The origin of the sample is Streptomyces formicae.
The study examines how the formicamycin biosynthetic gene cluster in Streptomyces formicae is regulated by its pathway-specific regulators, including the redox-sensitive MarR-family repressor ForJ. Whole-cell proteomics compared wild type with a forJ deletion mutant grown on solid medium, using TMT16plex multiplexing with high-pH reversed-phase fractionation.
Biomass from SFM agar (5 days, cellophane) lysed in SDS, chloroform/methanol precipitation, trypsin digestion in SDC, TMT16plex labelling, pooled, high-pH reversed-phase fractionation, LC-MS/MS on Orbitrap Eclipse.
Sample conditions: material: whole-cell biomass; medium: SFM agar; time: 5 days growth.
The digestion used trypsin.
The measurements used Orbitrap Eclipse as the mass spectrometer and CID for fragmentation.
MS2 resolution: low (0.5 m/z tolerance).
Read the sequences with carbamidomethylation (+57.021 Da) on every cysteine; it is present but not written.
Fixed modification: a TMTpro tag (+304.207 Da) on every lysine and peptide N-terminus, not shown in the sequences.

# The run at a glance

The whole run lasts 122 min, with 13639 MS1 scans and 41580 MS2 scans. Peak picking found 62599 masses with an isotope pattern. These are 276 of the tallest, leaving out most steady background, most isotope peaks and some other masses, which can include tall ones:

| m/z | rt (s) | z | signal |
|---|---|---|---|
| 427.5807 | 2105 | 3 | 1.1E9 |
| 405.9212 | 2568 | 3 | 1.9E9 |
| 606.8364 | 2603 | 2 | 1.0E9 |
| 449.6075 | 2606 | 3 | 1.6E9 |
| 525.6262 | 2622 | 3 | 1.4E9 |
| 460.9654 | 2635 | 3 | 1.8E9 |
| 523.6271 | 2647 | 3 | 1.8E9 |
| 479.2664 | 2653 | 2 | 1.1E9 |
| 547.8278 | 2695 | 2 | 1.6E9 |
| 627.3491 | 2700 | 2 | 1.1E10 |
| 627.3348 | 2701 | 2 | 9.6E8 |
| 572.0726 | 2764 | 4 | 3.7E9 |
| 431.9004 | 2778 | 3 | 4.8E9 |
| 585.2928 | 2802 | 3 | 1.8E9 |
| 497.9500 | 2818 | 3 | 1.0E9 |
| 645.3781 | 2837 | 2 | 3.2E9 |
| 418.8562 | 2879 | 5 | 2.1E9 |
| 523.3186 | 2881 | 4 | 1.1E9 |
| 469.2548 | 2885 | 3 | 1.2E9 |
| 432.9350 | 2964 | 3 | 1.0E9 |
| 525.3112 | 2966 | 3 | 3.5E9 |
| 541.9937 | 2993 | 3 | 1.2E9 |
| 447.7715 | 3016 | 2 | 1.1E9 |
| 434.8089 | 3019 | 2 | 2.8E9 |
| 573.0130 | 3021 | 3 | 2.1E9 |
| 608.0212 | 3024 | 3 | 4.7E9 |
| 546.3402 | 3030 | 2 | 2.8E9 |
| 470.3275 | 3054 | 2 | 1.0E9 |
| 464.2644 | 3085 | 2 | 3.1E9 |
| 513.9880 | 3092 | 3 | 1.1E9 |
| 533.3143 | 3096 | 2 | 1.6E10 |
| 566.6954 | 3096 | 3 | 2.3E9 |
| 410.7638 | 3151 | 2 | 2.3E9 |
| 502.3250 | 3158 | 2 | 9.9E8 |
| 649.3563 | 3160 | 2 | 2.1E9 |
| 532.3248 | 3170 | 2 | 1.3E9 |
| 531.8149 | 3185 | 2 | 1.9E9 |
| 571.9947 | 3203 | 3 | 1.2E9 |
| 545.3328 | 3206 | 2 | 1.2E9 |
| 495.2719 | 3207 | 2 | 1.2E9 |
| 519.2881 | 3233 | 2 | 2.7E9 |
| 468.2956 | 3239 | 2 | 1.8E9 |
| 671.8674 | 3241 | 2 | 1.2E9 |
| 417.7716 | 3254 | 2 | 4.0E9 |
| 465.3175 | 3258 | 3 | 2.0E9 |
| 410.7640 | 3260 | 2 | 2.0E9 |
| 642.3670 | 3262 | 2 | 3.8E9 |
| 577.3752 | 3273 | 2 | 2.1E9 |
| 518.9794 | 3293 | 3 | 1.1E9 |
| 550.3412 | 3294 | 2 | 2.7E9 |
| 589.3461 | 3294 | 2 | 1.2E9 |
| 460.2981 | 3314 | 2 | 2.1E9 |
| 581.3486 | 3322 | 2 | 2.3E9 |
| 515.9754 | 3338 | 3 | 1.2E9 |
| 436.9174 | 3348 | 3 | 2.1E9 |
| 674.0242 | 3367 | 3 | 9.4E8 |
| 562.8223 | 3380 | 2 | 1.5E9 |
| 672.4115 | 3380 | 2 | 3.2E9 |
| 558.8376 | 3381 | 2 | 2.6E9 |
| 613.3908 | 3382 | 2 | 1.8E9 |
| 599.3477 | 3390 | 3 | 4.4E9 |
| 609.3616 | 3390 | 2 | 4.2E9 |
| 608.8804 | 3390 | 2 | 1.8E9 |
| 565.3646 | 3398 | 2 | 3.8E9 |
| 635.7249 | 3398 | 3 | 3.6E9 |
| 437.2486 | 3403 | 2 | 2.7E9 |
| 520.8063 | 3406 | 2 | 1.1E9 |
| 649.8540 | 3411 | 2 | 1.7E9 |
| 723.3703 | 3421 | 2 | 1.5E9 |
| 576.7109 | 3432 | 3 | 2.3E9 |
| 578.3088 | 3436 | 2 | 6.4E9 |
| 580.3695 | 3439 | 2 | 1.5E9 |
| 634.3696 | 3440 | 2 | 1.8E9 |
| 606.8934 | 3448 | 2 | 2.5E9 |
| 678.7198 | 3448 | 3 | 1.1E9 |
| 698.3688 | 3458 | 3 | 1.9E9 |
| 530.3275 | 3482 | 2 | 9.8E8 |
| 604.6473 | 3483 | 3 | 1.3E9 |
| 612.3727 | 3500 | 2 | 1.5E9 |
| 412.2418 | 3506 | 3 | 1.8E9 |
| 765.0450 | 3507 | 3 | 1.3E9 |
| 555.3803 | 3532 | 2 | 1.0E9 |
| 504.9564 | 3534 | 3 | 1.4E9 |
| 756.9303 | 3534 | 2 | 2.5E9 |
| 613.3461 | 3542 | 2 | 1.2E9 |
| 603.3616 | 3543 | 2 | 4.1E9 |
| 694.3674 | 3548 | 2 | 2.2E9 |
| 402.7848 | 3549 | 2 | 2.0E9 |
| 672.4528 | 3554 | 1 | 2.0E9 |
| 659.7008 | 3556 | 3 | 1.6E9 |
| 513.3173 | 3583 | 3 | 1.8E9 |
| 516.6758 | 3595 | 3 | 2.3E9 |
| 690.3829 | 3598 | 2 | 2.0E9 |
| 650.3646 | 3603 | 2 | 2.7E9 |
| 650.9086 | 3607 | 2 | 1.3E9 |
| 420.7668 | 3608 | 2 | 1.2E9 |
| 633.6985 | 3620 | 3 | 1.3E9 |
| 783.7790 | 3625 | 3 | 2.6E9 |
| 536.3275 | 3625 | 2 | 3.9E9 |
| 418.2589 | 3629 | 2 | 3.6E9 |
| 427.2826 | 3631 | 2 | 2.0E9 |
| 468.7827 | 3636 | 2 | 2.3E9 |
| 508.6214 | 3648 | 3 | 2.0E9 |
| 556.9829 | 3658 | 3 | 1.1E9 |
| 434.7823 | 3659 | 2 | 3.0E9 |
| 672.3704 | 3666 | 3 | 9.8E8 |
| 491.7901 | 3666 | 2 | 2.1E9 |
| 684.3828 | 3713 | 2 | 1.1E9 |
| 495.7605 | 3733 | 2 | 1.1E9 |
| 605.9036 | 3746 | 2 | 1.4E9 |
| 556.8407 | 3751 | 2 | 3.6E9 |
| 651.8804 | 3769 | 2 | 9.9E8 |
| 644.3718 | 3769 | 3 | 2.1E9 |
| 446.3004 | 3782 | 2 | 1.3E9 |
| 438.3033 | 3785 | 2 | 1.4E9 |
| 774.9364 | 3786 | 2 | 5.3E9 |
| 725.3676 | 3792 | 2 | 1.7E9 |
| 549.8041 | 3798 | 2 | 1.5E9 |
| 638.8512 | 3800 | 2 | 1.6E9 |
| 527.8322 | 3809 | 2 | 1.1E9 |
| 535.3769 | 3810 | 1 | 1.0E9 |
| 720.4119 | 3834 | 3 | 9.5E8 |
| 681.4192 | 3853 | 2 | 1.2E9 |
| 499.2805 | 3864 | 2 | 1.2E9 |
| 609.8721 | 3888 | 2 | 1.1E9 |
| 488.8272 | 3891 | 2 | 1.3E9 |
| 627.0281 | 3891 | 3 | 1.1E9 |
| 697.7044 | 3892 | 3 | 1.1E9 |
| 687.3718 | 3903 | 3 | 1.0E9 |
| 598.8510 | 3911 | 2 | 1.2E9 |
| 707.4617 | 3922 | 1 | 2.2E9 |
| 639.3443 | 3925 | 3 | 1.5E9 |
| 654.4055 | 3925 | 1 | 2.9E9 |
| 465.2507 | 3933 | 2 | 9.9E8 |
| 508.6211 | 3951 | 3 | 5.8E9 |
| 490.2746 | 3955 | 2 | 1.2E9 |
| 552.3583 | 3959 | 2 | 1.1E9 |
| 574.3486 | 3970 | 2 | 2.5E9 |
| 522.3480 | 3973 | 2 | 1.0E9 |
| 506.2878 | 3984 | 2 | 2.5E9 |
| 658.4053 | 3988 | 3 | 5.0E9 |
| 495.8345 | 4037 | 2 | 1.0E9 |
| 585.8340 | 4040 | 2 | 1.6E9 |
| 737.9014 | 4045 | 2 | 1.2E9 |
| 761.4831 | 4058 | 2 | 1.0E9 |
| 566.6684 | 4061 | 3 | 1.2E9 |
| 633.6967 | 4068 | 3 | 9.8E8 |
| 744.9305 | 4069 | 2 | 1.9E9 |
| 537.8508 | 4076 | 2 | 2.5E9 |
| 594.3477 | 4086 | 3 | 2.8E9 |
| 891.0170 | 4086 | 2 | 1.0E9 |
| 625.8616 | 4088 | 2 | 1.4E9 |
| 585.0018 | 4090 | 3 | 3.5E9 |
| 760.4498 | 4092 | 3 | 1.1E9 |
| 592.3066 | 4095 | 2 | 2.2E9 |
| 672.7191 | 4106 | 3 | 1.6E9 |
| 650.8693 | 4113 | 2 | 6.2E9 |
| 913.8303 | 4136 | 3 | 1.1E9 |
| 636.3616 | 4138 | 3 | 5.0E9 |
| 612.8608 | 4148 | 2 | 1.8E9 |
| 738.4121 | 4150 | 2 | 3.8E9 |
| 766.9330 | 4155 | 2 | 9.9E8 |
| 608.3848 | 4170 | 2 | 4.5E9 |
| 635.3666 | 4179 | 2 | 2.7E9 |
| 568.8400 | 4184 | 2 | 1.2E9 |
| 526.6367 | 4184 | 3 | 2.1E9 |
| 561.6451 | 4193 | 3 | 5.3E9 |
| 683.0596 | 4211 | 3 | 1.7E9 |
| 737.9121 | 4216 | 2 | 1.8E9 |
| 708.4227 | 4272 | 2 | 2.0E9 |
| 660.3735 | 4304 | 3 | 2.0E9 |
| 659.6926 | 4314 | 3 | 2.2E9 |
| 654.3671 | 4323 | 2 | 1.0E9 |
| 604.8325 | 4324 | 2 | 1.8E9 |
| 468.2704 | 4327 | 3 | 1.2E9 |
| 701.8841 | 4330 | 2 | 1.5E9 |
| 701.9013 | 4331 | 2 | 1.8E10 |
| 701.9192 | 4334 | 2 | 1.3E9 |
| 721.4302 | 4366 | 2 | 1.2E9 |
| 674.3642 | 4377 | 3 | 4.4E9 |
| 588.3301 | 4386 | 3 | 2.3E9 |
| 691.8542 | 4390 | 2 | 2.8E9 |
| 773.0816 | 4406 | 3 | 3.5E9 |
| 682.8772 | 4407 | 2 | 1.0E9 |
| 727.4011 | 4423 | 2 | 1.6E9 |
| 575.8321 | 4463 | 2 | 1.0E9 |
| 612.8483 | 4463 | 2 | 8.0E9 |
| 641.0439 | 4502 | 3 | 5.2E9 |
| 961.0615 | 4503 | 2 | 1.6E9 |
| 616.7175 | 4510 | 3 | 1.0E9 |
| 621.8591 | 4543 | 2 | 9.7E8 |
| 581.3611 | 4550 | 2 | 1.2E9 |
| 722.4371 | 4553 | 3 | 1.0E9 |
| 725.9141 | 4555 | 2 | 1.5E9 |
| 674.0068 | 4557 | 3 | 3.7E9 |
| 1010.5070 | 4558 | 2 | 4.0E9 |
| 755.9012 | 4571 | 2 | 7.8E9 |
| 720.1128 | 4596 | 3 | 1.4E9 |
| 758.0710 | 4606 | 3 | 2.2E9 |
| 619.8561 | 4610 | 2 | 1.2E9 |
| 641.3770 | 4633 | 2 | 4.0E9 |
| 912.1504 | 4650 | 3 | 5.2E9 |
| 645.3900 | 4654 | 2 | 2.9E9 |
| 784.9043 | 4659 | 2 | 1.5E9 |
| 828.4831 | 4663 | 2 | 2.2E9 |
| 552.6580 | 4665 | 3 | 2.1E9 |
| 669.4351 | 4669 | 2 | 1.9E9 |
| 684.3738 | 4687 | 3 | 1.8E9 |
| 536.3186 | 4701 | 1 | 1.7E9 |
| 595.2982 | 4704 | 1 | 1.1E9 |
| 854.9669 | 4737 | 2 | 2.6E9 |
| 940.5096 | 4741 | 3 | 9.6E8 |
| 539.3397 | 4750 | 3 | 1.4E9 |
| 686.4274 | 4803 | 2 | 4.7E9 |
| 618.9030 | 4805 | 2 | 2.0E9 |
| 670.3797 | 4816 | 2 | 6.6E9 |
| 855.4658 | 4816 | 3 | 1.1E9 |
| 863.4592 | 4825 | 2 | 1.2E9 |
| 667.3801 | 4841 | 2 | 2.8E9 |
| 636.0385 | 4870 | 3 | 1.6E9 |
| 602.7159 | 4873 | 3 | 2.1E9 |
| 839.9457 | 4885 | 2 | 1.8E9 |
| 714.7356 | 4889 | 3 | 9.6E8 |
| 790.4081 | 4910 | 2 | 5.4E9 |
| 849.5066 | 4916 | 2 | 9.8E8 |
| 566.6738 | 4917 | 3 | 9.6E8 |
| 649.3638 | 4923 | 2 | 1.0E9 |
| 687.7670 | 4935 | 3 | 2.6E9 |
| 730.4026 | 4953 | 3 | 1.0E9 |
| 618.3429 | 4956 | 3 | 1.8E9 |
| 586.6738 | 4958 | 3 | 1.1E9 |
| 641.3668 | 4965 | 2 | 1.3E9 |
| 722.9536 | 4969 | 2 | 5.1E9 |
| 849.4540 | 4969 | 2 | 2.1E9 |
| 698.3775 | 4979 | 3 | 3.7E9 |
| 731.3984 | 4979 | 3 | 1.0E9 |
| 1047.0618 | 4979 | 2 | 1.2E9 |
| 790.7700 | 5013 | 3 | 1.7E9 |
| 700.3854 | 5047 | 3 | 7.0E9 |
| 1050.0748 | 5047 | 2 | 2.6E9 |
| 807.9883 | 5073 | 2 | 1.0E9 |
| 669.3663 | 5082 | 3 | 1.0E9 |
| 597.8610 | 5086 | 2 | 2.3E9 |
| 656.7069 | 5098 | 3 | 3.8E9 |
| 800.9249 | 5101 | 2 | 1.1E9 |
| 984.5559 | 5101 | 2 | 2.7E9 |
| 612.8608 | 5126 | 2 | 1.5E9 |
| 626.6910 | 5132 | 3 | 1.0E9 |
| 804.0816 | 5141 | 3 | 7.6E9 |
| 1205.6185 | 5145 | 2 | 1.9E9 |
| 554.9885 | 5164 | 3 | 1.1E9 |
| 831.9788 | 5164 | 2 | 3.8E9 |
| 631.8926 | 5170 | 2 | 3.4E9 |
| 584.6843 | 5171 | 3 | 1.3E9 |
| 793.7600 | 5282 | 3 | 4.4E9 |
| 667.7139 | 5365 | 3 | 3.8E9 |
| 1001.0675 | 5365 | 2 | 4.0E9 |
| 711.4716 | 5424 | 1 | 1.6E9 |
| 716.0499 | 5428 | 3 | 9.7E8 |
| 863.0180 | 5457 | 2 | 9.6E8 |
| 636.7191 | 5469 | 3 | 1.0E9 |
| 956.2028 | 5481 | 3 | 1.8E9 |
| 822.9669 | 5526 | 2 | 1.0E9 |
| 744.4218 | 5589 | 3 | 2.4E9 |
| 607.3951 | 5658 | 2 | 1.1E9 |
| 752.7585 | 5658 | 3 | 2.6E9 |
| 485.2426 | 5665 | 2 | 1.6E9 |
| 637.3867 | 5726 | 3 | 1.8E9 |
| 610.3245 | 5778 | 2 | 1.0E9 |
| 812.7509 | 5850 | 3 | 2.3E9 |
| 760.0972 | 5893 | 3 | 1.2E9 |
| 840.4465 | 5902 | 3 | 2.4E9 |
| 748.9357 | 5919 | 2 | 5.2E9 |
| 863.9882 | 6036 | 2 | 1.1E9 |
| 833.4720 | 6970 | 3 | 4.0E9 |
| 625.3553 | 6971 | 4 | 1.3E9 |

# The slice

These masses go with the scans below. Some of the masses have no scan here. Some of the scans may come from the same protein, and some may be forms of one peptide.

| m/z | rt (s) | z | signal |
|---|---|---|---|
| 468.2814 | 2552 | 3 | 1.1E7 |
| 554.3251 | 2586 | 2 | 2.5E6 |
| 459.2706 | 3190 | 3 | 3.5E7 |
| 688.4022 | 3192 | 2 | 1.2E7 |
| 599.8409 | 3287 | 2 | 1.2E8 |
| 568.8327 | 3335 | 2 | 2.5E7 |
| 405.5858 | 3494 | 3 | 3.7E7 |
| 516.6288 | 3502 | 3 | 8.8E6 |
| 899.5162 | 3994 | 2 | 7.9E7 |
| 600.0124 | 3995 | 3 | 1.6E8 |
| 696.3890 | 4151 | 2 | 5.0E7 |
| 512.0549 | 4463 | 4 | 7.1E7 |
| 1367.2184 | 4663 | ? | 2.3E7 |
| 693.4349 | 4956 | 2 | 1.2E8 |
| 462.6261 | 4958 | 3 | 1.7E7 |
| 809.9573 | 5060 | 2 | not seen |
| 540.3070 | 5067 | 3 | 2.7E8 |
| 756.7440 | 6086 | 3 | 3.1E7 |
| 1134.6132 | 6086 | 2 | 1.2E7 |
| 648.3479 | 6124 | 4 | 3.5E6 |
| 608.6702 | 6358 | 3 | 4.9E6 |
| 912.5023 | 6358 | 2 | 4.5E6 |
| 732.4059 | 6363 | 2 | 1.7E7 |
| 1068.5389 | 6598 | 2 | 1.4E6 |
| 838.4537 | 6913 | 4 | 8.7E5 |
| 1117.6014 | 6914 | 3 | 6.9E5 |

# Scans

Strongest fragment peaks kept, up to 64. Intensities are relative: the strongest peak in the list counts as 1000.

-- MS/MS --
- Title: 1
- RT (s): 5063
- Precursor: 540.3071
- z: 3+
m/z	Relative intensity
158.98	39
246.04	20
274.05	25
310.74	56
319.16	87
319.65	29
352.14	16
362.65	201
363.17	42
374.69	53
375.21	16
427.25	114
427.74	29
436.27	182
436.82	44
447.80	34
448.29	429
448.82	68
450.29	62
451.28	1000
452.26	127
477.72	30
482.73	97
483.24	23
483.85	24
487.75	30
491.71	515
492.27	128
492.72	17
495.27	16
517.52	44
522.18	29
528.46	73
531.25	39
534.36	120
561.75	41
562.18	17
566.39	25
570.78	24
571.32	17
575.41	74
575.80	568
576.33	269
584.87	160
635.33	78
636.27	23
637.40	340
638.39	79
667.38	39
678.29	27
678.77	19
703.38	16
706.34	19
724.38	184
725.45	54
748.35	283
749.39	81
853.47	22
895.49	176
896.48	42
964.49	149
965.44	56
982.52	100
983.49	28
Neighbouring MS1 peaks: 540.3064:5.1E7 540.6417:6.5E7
Annotated peaks:
319.16,y_2++
362.65,y_3++
374.69,b_5++
427.25,y_4-H2O++
436.27,y_4++
448.29,b_6++
451.28,y_1
452.26,y_1 isotope
482.73,b_7-H2O++
491.71,b_7++
528.46,y_6++
534.36,p-H2O+++
575.80,b_8-H2O++
584.87,b_8++
635.33,b_4
636.27,b_4 isotope
637.40,y_2
638.39,y_2 isotope
724.38,y_3
725.45,y_3 isotope
748.35,b_5
749.39,b_5 isotope
853.47,y_4-H2O
895.49,b_6
896.48,b_6 isotope
964.49,b_7-H2O
965.44,b_7-H2O isotope
982.52,b_7
983.49,b_7 isotope
Sequence: SGDALFSWK (almost certain)
Protein: PTS system, N-acetylglucosamine-specific IIA component (KY5_1119, A0A291Q3R2)

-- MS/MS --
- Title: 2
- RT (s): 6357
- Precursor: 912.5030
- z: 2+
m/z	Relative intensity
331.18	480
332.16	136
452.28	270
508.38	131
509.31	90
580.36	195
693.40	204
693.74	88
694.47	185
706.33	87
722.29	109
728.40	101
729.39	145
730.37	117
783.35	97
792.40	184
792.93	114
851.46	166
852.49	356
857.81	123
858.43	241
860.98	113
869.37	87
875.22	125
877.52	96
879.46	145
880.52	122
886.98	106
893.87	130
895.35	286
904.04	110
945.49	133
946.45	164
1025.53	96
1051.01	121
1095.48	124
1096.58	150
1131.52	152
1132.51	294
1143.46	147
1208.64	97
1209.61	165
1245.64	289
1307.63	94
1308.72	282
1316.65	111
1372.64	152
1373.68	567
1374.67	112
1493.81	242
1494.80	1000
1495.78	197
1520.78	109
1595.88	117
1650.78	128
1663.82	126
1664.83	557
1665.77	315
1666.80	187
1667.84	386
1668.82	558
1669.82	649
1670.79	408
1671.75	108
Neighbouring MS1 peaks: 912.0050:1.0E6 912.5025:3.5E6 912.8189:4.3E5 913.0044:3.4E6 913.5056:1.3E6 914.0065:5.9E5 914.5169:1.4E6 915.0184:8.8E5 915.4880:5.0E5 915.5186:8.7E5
Annotated peaks:
331.18,y_3
452.28,b_1
509.31,b_2
580.36,b_3
693.40,b_4
729.39,y_7
851.46,a_5
858.43,y_8
879.46,b_5
945.49,y_9
1095.48,b_7
1131.52,y_10
1208.64,b_8
1307.63,b_9
1372.64,y_13
1493.81,b_11
Sequence: FGALWSELVADGVR (almost certain)
Protein: Sulfotransferase (KY5_0676, A0A291Q2K0)

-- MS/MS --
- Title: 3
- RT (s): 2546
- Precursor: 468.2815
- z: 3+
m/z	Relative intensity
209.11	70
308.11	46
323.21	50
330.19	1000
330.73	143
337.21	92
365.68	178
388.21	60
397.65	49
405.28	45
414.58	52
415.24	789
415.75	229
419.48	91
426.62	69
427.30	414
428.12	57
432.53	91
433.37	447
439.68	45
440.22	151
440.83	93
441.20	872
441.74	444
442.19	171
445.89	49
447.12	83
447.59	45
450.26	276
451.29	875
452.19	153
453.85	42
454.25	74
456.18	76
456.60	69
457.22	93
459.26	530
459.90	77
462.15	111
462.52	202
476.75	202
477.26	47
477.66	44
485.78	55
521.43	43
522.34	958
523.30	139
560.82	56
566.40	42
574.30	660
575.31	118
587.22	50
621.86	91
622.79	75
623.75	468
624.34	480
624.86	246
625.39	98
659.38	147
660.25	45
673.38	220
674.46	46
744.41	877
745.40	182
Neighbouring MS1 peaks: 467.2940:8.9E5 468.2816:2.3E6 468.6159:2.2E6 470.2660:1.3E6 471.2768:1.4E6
Annotated peaks:
330.19,y_3++
337.21,b_4++
365.68,y_4++
415.24,y_5++
433.37,y_1-H2O
441.20,b_6++
451.29,y_1
452.19,y_1 isotope
459.26,b_2
462.52,p-H2O+++
476.75,b_7++
521.43,y_7++
522.34,y_2
523.30,y_2 isotope
574.30,b_3
575.31,b_3 isotope
659.38,y_3
660.25,y_3 isotope
673.38,b_4
674.46,b_4 isotope
744.41,b_5
745.40,b_5 isotope
Sequence: GPDVAHAK (almost certain)
Protein: Integrin-like protein (KY5_3500, A0A291QAD1)

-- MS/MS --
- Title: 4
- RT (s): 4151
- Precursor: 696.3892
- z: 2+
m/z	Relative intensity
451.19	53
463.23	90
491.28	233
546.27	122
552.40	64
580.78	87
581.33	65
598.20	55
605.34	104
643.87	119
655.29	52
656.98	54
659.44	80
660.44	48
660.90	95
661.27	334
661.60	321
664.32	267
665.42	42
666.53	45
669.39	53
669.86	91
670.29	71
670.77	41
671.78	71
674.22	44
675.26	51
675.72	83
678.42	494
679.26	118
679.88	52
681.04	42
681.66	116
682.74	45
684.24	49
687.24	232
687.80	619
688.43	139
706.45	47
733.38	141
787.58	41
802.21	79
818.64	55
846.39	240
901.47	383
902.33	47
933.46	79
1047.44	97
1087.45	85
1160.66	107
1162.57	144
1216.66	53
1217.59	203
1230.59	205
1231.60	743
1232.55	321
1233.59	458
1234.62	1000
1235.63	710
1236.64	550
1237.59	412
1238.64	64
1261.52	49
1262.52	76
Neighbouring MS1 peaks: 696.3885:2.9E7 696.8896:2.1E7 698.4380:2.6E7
Annotated peaks:
451.19,y_8++
463.23,a_1
491.28,b_1
546.27,y_5
605.34,b_2
659.44,y_6
687.80,p-H2O++
733.38,b_3
846.39,b_4
901.47,y_8
902.33,y_8 isotope
933.46,b_5
1047.44,b_6
1160.66,b_7
1217.59,b_8
Sequence: WNQISNLGR (almost certain)
Protein: CDP-diacylglycerol--glycerol-3-phosphate 3-phosphatidyltransferase (KY5_1118c, A0A291Q3R5)

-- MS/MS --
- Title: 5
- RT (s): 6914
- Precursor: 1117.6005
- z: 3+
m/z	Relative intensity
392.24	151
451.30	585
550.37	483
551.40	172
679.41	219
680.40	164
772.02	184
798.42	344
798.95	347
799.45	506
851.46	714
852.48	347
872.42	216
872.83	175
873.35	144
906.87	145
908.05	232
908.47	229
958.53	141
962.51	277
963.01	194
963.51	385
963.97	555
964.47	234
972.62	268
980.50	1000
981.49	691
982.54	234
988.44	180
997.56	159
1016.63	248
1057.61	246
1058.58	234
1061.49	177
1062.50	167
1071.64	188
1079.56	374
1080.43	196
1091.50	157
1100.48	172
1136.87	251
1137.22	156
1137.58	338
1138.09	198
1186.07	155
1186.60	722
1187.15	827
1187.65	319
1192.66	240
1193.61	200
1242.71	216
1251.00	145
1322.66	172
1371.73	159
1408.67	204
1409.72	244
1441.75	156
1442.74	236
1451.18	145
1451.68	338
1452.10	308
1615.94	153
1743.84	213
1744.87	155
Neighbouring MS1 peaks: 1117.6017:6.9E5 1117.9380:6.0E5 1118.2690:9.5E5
Annotated peaks:
392.24,b_1
451.30,y_1
550.37,y_2
551.40,y_2 isotope
679.41,y_3
772.02,b_12++
798.42,b_13-H2O++
851.46,y_5
852.48,y_5 isotope
872.42,b_14++
958.53,b_6
962.51,y_6-H2O
963.01,b_16-H2O++
980.50,y_6
981.49,y_6 isotope
1057.61,b_7
1061.49,y_7-H2O
1079.56,y_7
1080.43,y_7 isotope
1136.87,b_19++
1186.60,b_20++
1192.66,y_8
1193.61,y_8 isotope
1251.00,b_21++
1408.67,y_10
1441.75,b_11
1451.18,b_25++
Sequence: SPVCPIVALEATAESLSELVEDGEVK (highly likely)
Protein: PTS system, N-acetylglucosamine-specific IIA component (KY5_1119, A0A291Q3R2)

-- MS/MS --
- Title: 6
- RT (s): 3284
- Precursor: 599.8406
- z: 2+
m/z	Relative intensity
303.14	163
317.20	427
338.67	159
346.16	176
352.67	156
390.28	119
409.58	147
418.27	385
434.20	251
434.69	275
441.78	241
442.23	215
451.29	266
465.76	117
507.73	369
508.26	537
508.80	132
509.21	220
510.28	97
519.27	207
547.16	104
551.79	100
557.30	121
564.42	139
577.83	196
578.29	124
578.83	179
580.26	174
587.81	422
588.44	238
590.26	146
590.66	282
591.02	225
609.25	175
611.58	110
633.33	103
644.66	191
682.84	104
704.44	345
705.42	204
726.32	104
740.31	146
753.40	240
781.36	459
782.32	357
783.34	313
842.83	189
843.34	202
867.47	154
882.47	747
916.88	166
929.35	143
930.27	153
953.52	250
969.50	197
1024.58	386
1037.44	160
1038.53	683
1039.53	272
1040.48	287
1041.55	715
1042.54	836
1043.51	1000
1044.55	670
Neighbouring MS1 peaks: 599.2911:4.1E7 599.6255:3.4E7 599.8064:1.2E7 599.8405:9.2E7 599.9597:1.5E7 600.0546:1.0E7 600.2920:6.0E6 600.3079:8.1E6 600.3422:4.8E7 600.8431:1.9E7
Annotated peaks:
317.20,y_3
390.28,a_1
418.27,b_1
519.27,b_2
591.02,p-H2O++
609.25,y_5
753.40,b_4
781.36,y_7
882.47,b_5
953.52,b_6
1024.58,b_7
Sequence: LTAYEAAR (almost certain)
Protein: Methylthioribose-1-phosphate isomerase (mtnA, A0A291Q9K0)

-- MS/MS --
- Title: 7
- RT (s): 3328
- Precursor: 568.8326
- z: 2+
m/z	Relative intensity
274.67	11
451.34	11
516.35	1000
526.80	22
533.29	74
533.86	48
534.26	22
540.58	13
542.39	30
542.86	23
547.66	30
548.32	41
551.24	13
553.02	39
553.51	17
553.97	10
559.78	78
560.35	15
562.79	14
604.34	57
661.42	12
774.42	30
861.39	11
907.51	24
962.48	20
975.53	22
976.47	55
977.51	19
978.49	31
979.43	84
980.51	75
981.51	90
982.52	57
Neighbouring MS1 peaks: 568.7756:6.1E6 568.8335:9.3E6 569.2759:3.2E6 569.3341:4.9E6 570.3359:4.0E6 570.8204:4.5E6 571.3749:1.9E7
Annotated peaks:
516.35,y_5-NH3
533.29,y_5
559.78,p-H2O++
604.34,b_3
661.42,b_4
774.42,b_5
962.48,b_7
Sequence: GLEGLSTR (more likely than not)
Protein: Tetracycline repressor protein (KY5_7566c, A0A291QM74), if the peptide is right

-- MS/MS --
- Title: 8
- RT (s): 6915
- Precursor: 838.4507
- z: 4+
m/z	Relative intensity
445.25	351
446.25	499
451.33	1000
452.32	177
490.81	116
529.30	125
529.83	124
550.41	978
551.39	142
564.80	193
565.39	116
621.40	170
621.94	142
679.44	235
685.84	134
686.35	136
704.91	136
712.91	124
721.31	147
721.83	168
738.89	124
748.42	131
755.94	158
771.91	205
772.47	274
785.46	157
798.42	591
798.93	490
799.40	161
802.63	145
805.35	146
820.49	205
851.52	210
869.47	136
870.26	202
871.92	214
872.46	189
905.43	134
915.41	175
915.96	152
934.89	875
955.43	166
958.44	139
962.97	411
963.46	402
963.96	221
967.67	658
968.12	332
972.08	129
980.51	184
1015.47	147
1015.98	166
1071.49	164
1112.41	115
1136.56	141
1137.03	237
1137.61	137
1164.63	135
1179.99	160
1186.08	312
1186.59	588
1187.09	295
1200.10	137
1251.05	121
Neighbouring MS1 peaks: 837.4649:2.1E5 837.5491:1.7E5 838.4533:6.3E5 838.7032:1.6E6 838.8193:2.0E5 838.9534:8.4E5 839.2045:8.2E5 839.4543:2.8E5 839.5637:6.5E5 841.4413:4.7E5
Same neutral mass as scan 5, in a different charge state and at about the same time. The peaks in common include that scan's b_14++, b_19++, b_20++, y_1, y_2, y_3, y_5 and y_6.
Annotated peaks:
451.33,y_1
452.32,y_1 isotope
550.41,y_2
551.39,y_2 isotope
679.44,y_3
748.42,b_4
798.42,b_13-H2O++
851.52,y_5
869.47,y_13++
871.92,b_14++
915.41,b_15++
955.43,y_15++
958.44,b_6
962.97,b_16-H2O++
972.08,b_16++
980.51,y_6
1015.47,b_17++
1112.41,y_18++
1136.56,b_19++
1186.59,b_20++
Sequence: SPVCPIVALEATAESLSELVEDGEVK (almost certain)
Protein: PTS system, N-acetylglucosamine-specific IIA component (KY5_1119, A0A291Q3R2)

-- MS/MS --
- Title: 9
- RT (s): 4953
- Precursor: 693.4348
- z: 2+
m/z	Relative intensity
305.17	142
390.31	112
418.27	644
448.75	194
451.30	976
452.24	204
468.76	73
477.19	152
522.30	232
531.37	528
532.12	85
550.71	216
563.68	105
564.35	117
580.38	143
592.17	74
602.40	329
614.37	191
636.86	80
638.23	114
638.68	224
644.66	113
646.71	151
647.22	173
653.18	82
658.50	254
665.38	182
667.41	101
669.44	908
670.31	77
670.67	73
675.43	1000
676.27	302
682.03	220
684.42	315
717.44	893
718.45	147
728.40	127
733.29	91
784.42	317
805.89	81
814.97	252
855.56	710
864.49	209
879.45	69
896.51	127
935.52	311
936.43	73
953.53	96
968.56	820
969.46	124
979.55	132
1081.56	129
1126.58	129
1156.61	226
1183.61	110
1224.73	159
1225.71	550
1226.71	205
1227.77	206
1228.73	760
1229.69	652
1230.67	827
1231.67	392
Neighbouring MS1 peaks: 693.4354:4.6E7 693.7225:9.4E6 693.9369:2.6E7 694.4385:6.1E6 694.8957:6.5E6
Annotated peaks:
390.31,a_1
418.27,b_1
451.30,y_1
452.24,y_1 isotope
522.30,y_2
531.37,b_2
602.40,b_3
669.44,y_3
670.31,y_3 isotope
684.42,p-H2O++
717.44,b_4
718.45,b_4 isotope
784.42,y_4
855.56,y_5
864.49,b_5
935.52,b_6
936.43,b_6 isotope
968.56,y_6
969.46,y_6 isotope
Sequence: LIADFAK (almost certain)
Protein: Two-component system response regulator (KY5_2456, A0A291Q7S4)

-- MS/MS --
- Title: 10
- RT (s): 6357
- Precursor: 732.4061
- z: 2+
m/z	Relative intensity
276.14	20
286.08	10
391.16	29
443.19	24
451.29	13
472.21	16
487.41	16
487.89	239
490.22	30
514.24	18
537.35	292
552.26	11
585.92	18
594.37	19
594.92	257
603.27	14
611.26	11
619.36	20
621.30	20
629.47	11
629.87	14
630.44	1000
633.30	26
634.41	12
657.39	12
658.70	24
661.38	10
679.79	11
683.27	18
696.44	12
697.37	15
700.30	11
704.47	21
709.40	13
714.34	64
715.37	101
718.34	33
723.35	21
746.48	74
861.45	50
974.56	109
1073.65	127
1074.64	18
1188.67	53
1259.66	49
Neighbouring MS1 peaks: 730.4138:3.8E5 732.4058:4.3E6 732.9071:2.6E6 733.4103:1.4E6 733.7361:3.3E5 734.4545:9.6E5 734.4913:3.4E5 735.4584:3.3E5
Annotated peaks: none
Sequence: no confident match

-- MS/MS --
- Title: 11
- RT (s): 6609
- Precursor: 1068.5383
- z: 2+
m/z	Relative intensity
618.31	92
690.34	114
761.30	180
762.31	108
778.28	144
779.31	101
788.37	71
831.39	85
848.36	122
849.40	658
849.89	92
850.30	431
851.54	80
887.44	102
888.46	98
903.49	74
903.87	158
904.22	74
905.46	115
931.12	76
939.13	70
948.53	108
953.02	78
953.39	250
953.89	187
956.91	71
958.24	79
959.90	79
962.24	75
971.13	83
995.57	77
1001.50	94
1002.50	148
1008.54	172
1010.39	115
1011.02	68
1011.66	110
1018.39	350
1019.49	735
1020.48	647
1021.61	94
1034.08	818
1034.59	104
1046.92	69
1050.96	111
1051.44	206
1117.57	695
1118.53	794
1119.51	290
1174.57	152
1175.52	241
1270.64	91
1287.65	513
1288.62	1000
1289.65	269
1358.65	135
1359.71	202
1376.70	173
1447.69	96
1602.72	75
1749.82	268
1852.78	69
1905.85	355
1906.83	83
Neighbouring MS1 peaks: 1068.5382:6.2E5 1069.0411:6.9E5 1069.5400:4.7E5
Annotated peaks: none
Sequence: no confident match

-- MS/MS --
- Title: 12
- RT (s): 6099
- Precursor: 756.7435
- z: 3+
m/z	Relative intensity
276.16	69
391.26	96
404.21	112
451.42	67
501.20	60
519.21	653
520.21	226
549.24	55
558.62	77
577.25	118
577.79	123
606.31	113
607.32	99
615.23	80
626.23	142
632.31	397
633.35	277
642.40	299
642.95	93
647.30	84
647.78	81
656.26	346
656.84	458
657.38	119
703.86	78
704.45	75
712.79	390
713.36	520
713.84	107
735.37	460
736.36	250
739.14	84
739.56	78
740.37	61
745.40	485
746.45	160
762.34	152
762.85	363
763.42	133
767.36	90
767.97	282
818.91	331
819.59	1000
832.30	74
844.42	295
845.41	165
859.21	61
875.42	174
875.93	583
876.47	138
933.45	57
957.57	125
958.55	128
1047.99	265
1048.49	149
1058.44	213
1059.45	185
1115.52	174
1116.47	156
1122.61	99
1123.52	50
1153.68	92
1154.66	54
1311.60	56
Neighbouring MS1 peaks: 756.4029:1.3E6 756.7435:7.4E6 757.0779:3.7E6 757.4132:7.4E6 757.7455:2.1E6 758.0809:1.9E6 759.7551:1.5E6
Annotated peaks:
276.16,y_2
404.21,y_3
501.20,y_4-H2O
519.21,y_4
520.21,y_4 isotope
577.79,y_10++
606.31,b_2
615.23,y_5-NH3
632.31,y_5
647.30,b_9-H2O++
656.26,b_9++
703.86,b_10-H2O++
713.36,b_10++
735.37,b_3
736.36,b_3 isotope
745.40,y_6
746.45,y_6 isotope
762.85,b_11++
767.36,y_14++
818.91,b_12++
832.30,b_4
844.42,y_7
845.41,y_7 isotope
875.93,b_13++
933.45,b_14++
957.57,y_8
1047.99,b_16++
1058.44,b_6
1115.52,b_7
1116.47,b_7 isotope
1153.68,y_10
1154.66,y_10 isotope
1311.60,b_9
Sequence: WDEPPEGPVLVLLDQTR (almost certain)
Protein: Methylthioribose-1-phosphate isomerase (mtnA, A0A291Q9K0)

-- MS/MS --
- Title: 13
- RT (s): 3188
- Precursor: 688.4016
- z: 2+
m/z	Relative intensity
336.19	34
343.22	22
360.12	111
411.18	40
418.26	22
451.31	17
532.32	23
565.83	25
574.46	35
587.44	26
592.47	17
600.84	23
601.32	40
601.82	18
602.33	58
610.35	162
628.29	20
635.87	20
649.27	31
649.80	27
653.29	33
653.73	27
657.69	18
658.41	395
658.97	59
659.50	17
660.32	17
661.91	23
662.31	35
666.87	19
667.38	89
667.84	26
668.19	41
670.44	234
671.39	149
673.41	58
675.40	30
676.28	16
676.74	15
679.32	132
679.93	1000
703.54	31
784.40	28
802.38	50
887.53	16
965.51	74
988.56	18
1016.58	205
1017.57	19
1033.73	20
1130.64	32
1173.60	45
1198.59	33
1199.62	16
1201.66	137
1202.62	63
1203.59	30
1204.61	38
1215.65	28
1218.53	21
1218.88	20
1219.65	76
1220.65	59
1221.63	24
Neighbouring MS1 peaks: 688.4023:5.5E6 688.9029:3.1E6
Annotated peaks:
343.22,y_3-NH3
360.12,y_3
418.26,b_1
574.46,b_2
673.41,y_6
675.40,a_3
679.32,p-H2O++
703.54,b_3
784.40,y_7-H2O
802.38,y_7
887.53,b_5
1016.58,b_6
1017.57,b_6 isotope
1130.64,b_7
1201.66,b_8
1202.62,b_8 isotope
Sequence: LRELAENAR (almost certain)
Protein: Chorismate mutase I (KY5_1980c, A0A291Q628)

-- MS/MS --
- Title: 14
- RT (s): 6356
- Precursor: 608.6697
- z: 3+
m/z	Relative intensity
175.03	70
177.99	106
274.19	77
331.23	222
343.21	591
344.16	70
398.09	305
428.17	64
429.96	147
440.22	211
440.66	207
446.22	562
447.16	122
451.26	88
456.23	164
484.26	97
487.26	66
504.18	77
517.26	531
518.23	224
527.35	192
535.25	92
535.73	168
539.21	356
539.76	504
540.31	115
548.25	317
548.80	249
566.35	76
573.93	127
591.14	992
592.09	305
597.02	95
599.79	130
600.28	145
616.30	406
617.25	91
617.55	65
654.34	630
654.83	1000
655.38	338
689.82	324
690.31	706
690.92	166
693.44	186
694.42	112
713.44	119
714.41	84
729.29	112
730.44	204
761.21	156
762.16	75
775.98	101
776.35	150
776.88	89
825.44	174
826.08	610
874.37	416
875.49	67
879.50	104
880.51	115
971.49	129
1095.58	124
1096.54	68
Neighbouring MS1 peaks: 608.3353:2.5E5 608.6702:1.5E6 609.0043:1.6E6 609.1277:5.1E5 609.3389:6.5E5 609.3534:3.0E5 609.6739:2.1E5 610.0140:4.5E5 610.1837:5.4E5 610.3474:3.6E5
The same neutral mass as scan 2, at another charge and at about the same time. Shared peaks include that scan's b_4, b_5, b_7, y_3 and y_7.
Annotated peaks:
175.03,y_1
274.19,y_2
331.23,y_3
428.17,y_4-H2O
429.96,y_8++
446.22,y_4
447.16,y_4 isotope
517.26,y_5
518.23,y_5 isotope
539.21,b_7-H2O++
548.25,b_7++
566.35,y_10++
616.30,y_6
617.25,y_6 isotope
654.83,b_9++
690.31,b_10++
693.44,b_4
729.29,y_7
775.98,b_12++
825.44,b_13++
879.50,b_5
1095.58,b_7
1096.54,b_7 isotope
Sequence: FGALWSELVADGVR (highly likely)
Protein: Sulfotransferase (KY5_0676, A0A291Q2K0)

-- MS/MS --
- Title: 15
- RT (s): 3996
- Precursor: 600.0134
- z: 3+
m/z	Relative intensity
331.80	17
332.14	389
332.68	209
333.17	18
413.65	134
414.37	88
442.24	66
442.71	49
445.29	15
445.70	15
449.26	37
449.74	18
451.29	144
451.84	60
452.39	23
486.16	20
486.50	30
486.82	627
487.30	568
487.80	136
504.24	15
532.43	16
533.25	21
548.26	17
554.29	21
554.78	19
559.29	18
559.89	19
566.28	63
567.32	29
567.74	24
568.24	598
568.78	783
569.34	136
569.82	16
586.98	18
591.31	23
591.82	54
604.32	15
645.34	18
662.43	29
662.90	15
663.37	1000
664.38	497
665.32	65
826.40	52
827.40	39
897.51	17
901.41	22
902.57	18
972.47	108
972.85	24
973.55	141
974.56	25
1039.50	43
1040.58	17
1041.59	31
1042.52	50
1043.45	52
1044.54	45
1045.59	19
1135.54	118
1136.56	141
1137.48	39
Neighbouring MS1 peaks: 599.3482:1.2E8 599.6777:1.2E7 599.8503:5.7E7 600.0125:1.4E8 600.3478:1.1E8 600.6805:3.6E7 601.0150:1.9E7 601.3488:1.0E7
Annotated peaks:
332.14,y_3++
413.65,y_4++
442.24,b_6-H2O++
449.26,y_5++
451.29,y_1
486.82,b_7++
533.25,b_2
566.28,y_2
567.32,y_2 isotope
568.78,b_8++
663.37,y_3
664.38,y_3 isotope
826.40,y_4
901.41,b_6
972.47,b_7
1135.54,b_8
Sequence: DIAPTVAYPDK (almost certain)
Protein: Putative ABC transporter, periplasmic iron-siderophore binding protein (KY5_7488c, A0A291QLW3)

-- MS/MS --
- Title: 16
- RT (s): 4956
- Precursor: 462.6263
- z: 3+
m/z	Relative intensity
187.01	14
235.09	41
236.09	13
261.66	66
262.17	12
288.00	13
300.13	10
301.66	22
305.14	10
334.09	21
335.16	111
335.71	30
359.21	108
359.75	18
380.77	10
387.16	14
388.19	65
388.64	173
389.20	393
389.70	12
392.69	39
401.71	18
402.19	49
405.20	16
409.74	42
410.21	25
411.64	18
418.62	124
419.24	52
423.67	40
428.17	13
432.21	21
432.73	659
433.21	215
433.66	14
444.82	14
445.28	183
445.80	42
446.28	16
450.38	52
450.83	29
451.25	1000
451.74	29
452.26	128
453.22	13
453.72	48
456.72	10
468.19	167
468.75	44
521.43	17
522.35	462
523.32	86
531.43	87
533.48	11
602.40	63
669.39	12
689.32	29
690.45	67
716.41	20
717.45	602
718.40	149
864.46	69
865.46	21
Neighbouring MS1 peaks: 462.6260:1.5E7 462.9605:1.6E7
The same neutral mass as scan 9, in a different charge state and at about the same time. Recurring here: scan 9's b_2, b_3, b_4, b_5, y_1 and y_2.
Annotated peaks:
261.66,y_2++
335.16,y_3++
359.21,b_4++
392.69,y_4++
419.24,y_5-H2O++
432.73,b_5++
451.25,y_1
468.19,b_6++
522.35,y_2
523.32,y_2 isotope
531.43,b_2
602.40,b_3
717.45,b_4
718.40,b_4 isotope
864.46,b_5
865.46,b_5 isotope
Sequence: LIADFAK (almost certain)
Protein: Two-component system response regulator (KY5_2456, A0A291Q7S4)

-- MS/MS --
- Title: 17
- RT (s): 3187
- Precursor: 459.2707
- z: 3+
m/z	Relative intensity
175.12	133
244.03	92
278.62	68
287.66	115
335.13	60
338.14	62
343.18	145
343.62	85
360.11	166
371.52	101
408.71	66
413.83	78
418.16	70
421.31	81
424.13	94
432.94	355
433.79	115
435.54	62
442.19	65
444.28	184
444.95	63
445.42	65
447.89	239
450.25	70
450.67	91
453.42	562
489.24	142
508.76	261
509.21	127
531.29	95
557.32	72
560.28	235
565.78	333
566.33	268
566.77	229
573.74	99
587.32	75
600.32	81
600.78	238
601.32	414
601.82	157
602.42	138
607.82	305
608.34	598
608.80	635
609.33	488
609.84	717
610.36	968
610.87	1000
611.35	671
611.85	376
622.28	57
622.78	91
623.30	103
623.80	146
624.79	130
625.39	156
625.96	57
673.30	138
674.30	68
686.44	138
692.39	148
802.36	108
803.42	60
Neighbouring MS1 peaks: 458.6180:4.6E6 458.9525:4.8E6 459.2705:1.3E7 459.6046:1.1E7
Same neutral mass as scan 13, at another charge and at about the same time. Recurring here: scan 13's b_1, y_3, y_6 and y_7.
Annotated peaks:
175.12,y_1
287.66,b_2++
360.11,y_3
408.71,b_4++
418.16,b_1
444.28,b_5++
453.42,p-H2O+++
489.24,y_4
508.76,b_6++
560.28,y_5
565.78,b_7++
601.32,b_8++
673.30,y_6
674.30,y_6 isotope
686.44,b_3-NH3
802.36,y_7
803.42,y_7 isotope
Sequence: LRELAENAR (almost certain)
Protein: Chorismate mutase I (KY5_1980c, A0A291Q628)

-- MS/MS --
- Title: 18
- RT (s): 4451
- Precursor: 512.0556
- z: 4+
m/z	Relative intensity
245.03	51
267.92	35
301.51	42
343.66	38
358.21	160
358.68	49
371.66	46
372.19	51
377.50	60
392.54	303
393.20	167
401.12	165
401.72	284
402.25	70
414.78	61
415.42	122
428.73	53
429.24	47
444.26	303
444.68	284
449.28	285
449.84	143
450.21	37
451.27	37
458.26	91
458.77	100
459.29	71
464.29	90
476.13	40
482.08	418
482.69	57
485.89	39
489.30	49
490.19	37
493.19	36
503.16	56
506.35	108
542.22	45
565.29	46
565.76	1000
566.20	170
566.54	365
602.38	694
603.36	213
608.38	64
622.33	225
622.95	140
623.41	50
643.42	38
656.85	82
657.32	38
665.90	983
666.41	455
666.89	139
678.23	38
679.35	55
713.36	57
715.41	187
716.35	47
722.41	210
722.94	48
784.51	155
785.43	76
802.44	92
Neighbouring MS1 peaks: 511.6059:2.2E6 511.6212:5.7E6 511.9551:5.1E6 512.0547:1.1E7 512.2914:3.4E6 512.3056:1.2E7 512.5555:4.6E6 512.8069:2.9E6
Annotated peaks:
415.42,y_8+++
444.26,y_9+++
449.28,b_6-H2O++
451.27,y_1
458.26,b_6++
482.08,y_10+++
489.30,b_2
566.20,y_7++
602.38,b_3
603.36,b_3 isotope
622.33,y_8++
665.90,y_9++
715.41,b_4
716.35,b_4 isotope
722.41,y_10++
784.51,b_5-H2O or y_4-NH3
802.44,b_5
Sequence: SPLLSLVDDHGRK (almost certain)
Protein: Putative ATP-binding protein (KY5_5277c, A0A291QFS6)

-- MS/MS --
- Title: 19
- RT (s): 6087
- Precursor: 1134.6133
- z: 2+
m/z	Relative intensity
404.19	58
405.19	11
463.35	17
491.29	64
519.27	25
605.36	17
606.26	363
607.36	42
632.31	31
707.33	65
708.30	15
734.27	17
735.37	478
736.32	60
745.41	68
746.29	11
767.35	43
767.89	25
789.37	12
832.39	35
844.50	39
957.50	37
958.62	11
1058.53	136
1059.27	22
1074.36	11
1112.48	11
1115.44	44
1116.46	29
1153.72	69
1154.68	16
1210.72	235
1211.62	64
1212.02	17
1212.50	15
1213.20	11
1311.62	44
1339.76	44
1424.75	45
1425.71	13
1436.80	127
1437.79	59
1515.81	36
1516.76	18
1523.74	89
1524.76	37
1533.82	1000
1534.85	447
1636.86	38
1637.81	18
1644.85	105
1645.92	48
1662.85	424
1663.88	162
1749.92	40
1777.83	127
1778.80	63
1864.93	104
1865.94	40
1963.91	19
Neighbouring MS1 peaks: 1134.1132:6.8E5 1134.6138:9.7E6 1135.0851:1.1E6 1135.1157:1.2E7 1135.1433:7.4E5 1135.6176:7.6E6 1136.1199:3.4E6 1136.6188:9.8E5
The same neutral mass as scan 12, at another charge and at about the same time. Shared peaks include scan 12's y_3, y_4, y_5, y_6, y_7, y_8, y_10 and y_14++.
Annotated peaks:
404.19,y_3
405.19,y_3 isotope
491.29,b_1
519.27,y_4
606.26,b_2
607.36,b_2 isotope
632.31,y_5
707.33,a_3
735.37,b_3
736.32,b_3 isotope
745.41,y_6
746.29,y_6 isotope
767.35,y_14++
832.39,b_4
844.50,y_7
957.50,y_8
958.62,y_8 isotope
1058.53,b_6
1115.44,b_7
1116.46,b_7 isotope
1153.72,y_10
1154.68,y_10 isotope
1210.72,y_11
1211.62,y_11 isotope
1311.62,b_9
1339.76,y_12
1424.75,b_10
1425.71,b_10 isotope
1436.80,y_13
1437.79,y_13 isotope
1515.81,y_14-H2O
1523.74,b_11
1524.76,b_11 isotope
1533.82,y_14
1534.85,y_14 isotope
1636.86,b_12
1637.81,b_12 isotope
1644.85,y_15-H2O
1662.85,y_15
1663.88,y_15 isotope
1749.92,b_13
1777.83,y_16
1778.80,y_16 isotope
1864.93,b_14
1865.94,b_14 isotope
Sequence: WDEPPEGPVLVLLDQTR (almost certain)
Protein: Methylthioribose-1-phosphate isomerase (mtnA, A0A291Q9K0)

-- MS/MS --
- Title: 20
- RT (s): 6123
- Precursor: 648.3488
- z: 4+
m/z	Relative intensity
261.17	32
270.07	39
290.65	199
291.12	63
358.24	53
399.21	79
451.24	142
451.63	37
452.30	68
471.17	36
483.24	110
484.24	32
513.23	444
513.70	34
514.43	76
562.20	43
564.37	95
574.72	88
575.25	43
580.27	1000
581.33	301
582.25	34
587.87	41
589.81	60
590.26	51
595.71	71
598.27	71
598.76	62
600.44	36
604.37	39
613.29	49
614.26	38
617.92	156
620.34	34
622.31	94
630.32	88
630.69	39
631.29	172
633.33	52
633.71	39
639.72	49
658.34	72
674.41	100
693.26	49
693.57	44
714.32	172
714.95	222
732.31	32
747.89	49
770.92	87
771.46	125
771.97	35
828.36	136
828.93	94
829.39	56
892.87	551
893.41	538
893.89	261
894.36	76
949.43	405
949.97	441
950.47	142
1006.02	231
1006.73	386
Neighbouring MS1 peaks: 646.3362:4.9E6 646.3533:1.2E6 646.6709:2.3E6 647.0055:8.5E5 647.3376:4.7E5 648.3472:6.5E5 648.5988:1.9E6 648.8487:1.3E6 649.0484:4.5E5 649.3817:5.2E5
Annotated peaks:
290.65,y_6++
483.24,y_5
484.24,y_5 isotope
580.27,y_6
581.33,y_6 isotope
622.31,b_10++
630.32,y_12-NH3++ or y_12-H2O++
674.41,y_13++
693.26,y_7
714.32,b_12++
770.92,b_13++
828.93,b_14++
892.87,b_15++
949.97,b_16++
1006.02,b_17++
Sequence: ASAEMAAHGLALLDELLPGGGHR (highly likely)
Protein: Methylthioribose-1-phosphate isomerase (mtnA, A0A291Q9K0)

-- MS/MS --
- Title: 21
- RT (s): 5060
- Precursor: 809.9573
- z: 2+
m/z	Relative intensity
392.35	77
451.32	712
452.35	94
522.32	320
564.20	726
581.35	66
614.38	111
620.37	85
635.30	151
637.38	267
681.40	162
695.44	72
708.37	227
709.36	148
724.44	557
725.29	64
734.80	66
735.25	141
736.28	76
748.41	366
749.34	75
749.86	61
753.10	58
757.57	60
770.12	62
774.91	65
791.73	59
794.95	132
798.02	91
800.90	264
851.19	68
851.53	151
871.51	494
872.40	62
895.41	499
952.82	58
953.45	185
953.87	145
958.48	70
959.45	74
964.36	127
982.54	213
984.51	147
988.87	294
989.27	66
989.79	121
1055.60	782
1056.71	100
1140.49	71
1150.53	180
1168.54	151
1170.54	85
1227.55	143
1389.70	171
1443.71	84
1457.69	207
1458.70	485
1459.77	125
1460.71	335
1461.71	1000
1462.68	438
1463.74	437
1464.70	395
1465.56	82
The same neutral mass as scan 1, in a different charge state and at about the same time. Shared peaks include scan 1's b_4, b_5, b_6, b_7, y_1, y_2 and y_3.
Annotated peaks:
392.35,b_1
451.32,y_1
452.35,y_1 isotope
564.20,b_3
614.38,y_8++
620.37,y_2-NH3
635.30,b_4
637.38,y_2
724.44,y_3
725.29,y_3 isotope
748.41,b_5
749.34,b_5 isotope
800.90,p-H2O++
871.51,y_4
872.40,y_4 isotope
895.41,b_6
982.54,b_7
984.51,y_5
1055.60,y_6
1056.71,y_6 isotope
1140.49,a_8
1150.53,b_8-H2O
1168.54,b_8
1170.54,y_7
1227.55,y_8
Sequence: SGDALFSWK (almost certain)
Protein: PTS system, N-acetylglucosamine-specific IIA component (KY5_1119, A0A291Q3R2)

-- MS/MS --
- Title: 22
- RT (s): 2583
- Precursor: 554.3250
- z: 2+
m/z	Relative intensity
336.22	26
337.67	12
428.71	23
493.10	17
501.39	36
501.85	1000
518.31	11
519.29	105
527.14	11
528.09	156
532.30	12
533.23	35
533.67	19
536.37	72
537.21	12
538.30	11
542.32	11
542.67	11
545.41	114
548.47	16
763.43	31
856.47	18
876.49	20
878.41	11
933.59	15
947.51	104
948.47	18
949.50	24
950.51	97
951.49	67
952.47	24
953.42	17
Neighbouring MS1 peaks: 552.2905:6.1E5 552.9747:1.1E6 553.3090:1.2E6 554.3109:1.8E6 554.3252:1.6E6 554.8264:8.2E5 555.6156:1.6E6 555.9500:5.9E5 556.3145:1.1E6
Annotated peaks:
545.41,p-H2O++
763.43,b_6
Sequence: GSATAALGR (highly likely)
Protein: Teichoic acid export ATP-binding protein TagH (KY5_3161, A0A291Q910)

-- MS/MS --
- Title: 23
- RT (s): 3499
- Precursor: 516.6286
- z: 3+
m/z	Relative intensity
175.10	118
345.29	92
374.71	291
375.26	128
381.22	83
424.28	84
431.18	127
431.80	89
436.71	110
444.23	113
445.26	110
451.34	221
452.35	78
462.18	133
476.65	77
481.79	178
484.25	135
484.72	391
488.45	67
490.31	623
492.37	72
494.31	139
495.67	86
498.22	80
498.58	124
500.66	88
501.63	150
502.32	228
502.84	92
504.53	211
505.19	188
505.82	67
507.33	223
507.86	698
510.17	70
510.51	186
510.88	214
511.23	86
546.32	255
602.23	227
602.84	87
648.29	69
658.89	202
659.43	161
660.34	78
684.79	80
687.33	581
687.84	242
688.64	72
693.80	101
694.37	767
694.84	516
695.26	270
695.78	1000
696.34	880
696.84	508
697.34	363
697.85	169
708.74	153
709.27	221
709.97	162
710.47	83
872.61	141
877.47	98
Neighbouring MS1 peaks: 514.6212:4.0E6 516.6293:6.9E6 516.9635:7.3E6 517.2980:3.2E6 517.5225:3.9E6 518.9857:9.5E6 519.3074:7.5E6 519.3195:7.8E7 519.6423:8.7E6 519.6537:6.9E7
Against scan 4, the neutral mass is about 156.10 Da heavier. Recurring here: scan 4's y_5, y_6 and y_8++.
Annotated peaks:
175.10,y_1
345.29,y_3
381.22,b_3++
451.34,y_8++
510.88,p-H2O+++
546.32,y_5
602.23,b_7++
658.89,b_8++
659.43,y_6
660.34,y_6 isotope
687.33,b_9++
Sequence: RWNQISNLGR (almost certain)
Protein: CDP-diacylglycerol--glycerol-3-phosphate 3-phosphatidyltransferase (KY5_1118c, A0A291Q3R5)

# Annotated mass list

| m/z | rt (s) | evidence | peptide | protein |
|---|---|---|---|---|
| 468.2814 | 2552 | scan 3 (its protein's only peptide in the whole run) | GPDVAHAK | Integrin-like protein (A0A291QAD1) (rests on one peptide) |
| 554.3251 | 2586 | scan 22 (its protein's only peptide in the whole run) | GSATAALGR | Teichoic acid export ATP-binding protein TagH (A0A291Q910) (rests on one peptide) |
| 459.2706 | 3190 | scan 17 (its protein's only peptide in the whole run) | LRELAENAR | Chorismate mutase I (A0A291Q628) (rests on one peptide) |
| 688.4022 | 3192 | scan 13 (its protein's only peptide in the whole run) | LRELAENAR | Chorismate mutase I (A0A291Q628) (rests on one peptide) |
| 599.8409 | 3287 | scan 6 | LTAYEAAR | mtnA |
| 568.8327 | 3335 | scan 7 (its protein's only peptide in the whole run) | GLEGLSTR (uncertain) | Tetracycline repressor protein (A0A291QM74), if the peptide is right (rests on one peptide) |
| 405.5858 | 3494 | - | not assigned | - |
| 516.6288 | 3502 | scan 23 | RWNQISNLGR | CDP-diacylglycerol--glycerol-3-phosphate 3-phosphatidyltransferase (A0A291Q3R5) |
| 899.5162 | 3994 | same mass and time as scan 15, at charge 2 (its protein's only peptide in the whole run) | DIAPTVAYPDK | Putative ABC transporter, periplasmic iron-siderophore binding protein (A0A291QLW3) (rests on one peptide) |
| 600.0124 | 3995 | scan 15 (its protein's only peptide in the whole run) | DIAPTVAYPDK | Putative ABC transporter, periplasmic iron-siderophore binding protein (A0A291QLW3) (rests on one peptide) |
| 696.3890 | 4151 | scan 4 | WNQISNLGR | CDP-diacylglycerol--glycerol-3-phosphate 3-phosphatidyltransferase (A0A291Q3R5) |
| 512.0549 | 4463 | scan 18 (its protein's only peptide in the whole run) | SPLLSLVDDHGRK | Putative ATP-binding protein (A0A291QFS6) (rests on one peptide) |
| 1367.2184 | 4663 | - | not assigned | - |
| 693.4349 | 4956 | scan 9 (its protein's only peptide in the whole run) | LIADFAK | Two-component system response regulator (A0A291Q7S4) (rests on one peptide) |
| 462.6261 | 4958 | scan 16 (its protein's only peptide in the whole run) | LIADFAK | Two-component system response regulator (A0A291Q7S4) (rests on one peptide) |
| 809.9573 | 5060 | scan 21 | SGDALFSWK | PTS system, N-acetylglucosamine-specific IIA component (A0A291Q3R2) |
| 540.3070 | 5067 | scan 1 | SGDALFSWK | PTS system, N-acetylglucosamine-specific IIA component (A0A291Q3R2) |
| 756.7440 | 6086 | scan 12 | WDEPPEGPVLVLLDQTR | mtnA |
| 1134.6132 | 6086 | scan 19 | WDEPPEGPVLVLLDQTR | mtnA |
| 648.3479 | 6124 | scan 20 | ASAEMAAHGLALLDELLPGGGHR | mtnA |
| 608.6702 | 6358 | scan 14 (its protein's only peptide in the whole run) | FGALWSELVADGVR | Sulfotransferase (A0A291Q2K0) (rests on one peptide) |
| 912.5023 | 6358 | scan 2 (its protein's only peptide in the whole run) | FGALWSELVADGVR | Sulfotransferase (A0A291Q2K0) (rests on one peptide) |
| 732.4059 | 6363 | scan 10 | not assigned | - |
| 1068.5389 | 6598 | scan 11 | not assigned | - |
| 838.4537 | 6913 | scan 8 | SPVCPIVALEATAESLSELVEDGEVK | PTS system, N-acetylglucosamine-specific IIA component (A0A291Q3R2) |
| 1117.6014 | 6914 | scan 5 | SPVCPIVALEATAESLSELVEDGEVK | PTS system, N-acetylglucosamine-specific IIA component (A0A291Q3R2) |

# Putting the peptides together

- Scans 1, 5, 8 and 21: 2 peptides of PTS system, N-acetylglucosamine-specific IIA component (KY5_1119, A0A291Q3R2). These scans cover residues 115-149 of its 149 residues.
- Scans 4 and 23: 2 peptides of CDP-diacylglycerol--glycerol-3-phosphate 3-phosphatidyltransferase (KY5_1118c, A0A291Q3R5). These scans cover residues 69-78 of its 202 residues.
- Scans 6, 12, 19 and 20: 3 peptides of Methylthioribose-1-phosphate isomerase (mtnA, A0A291Q9K0). These scans cover residues 28-44, 152-174 and 222-229 of its 388 residues.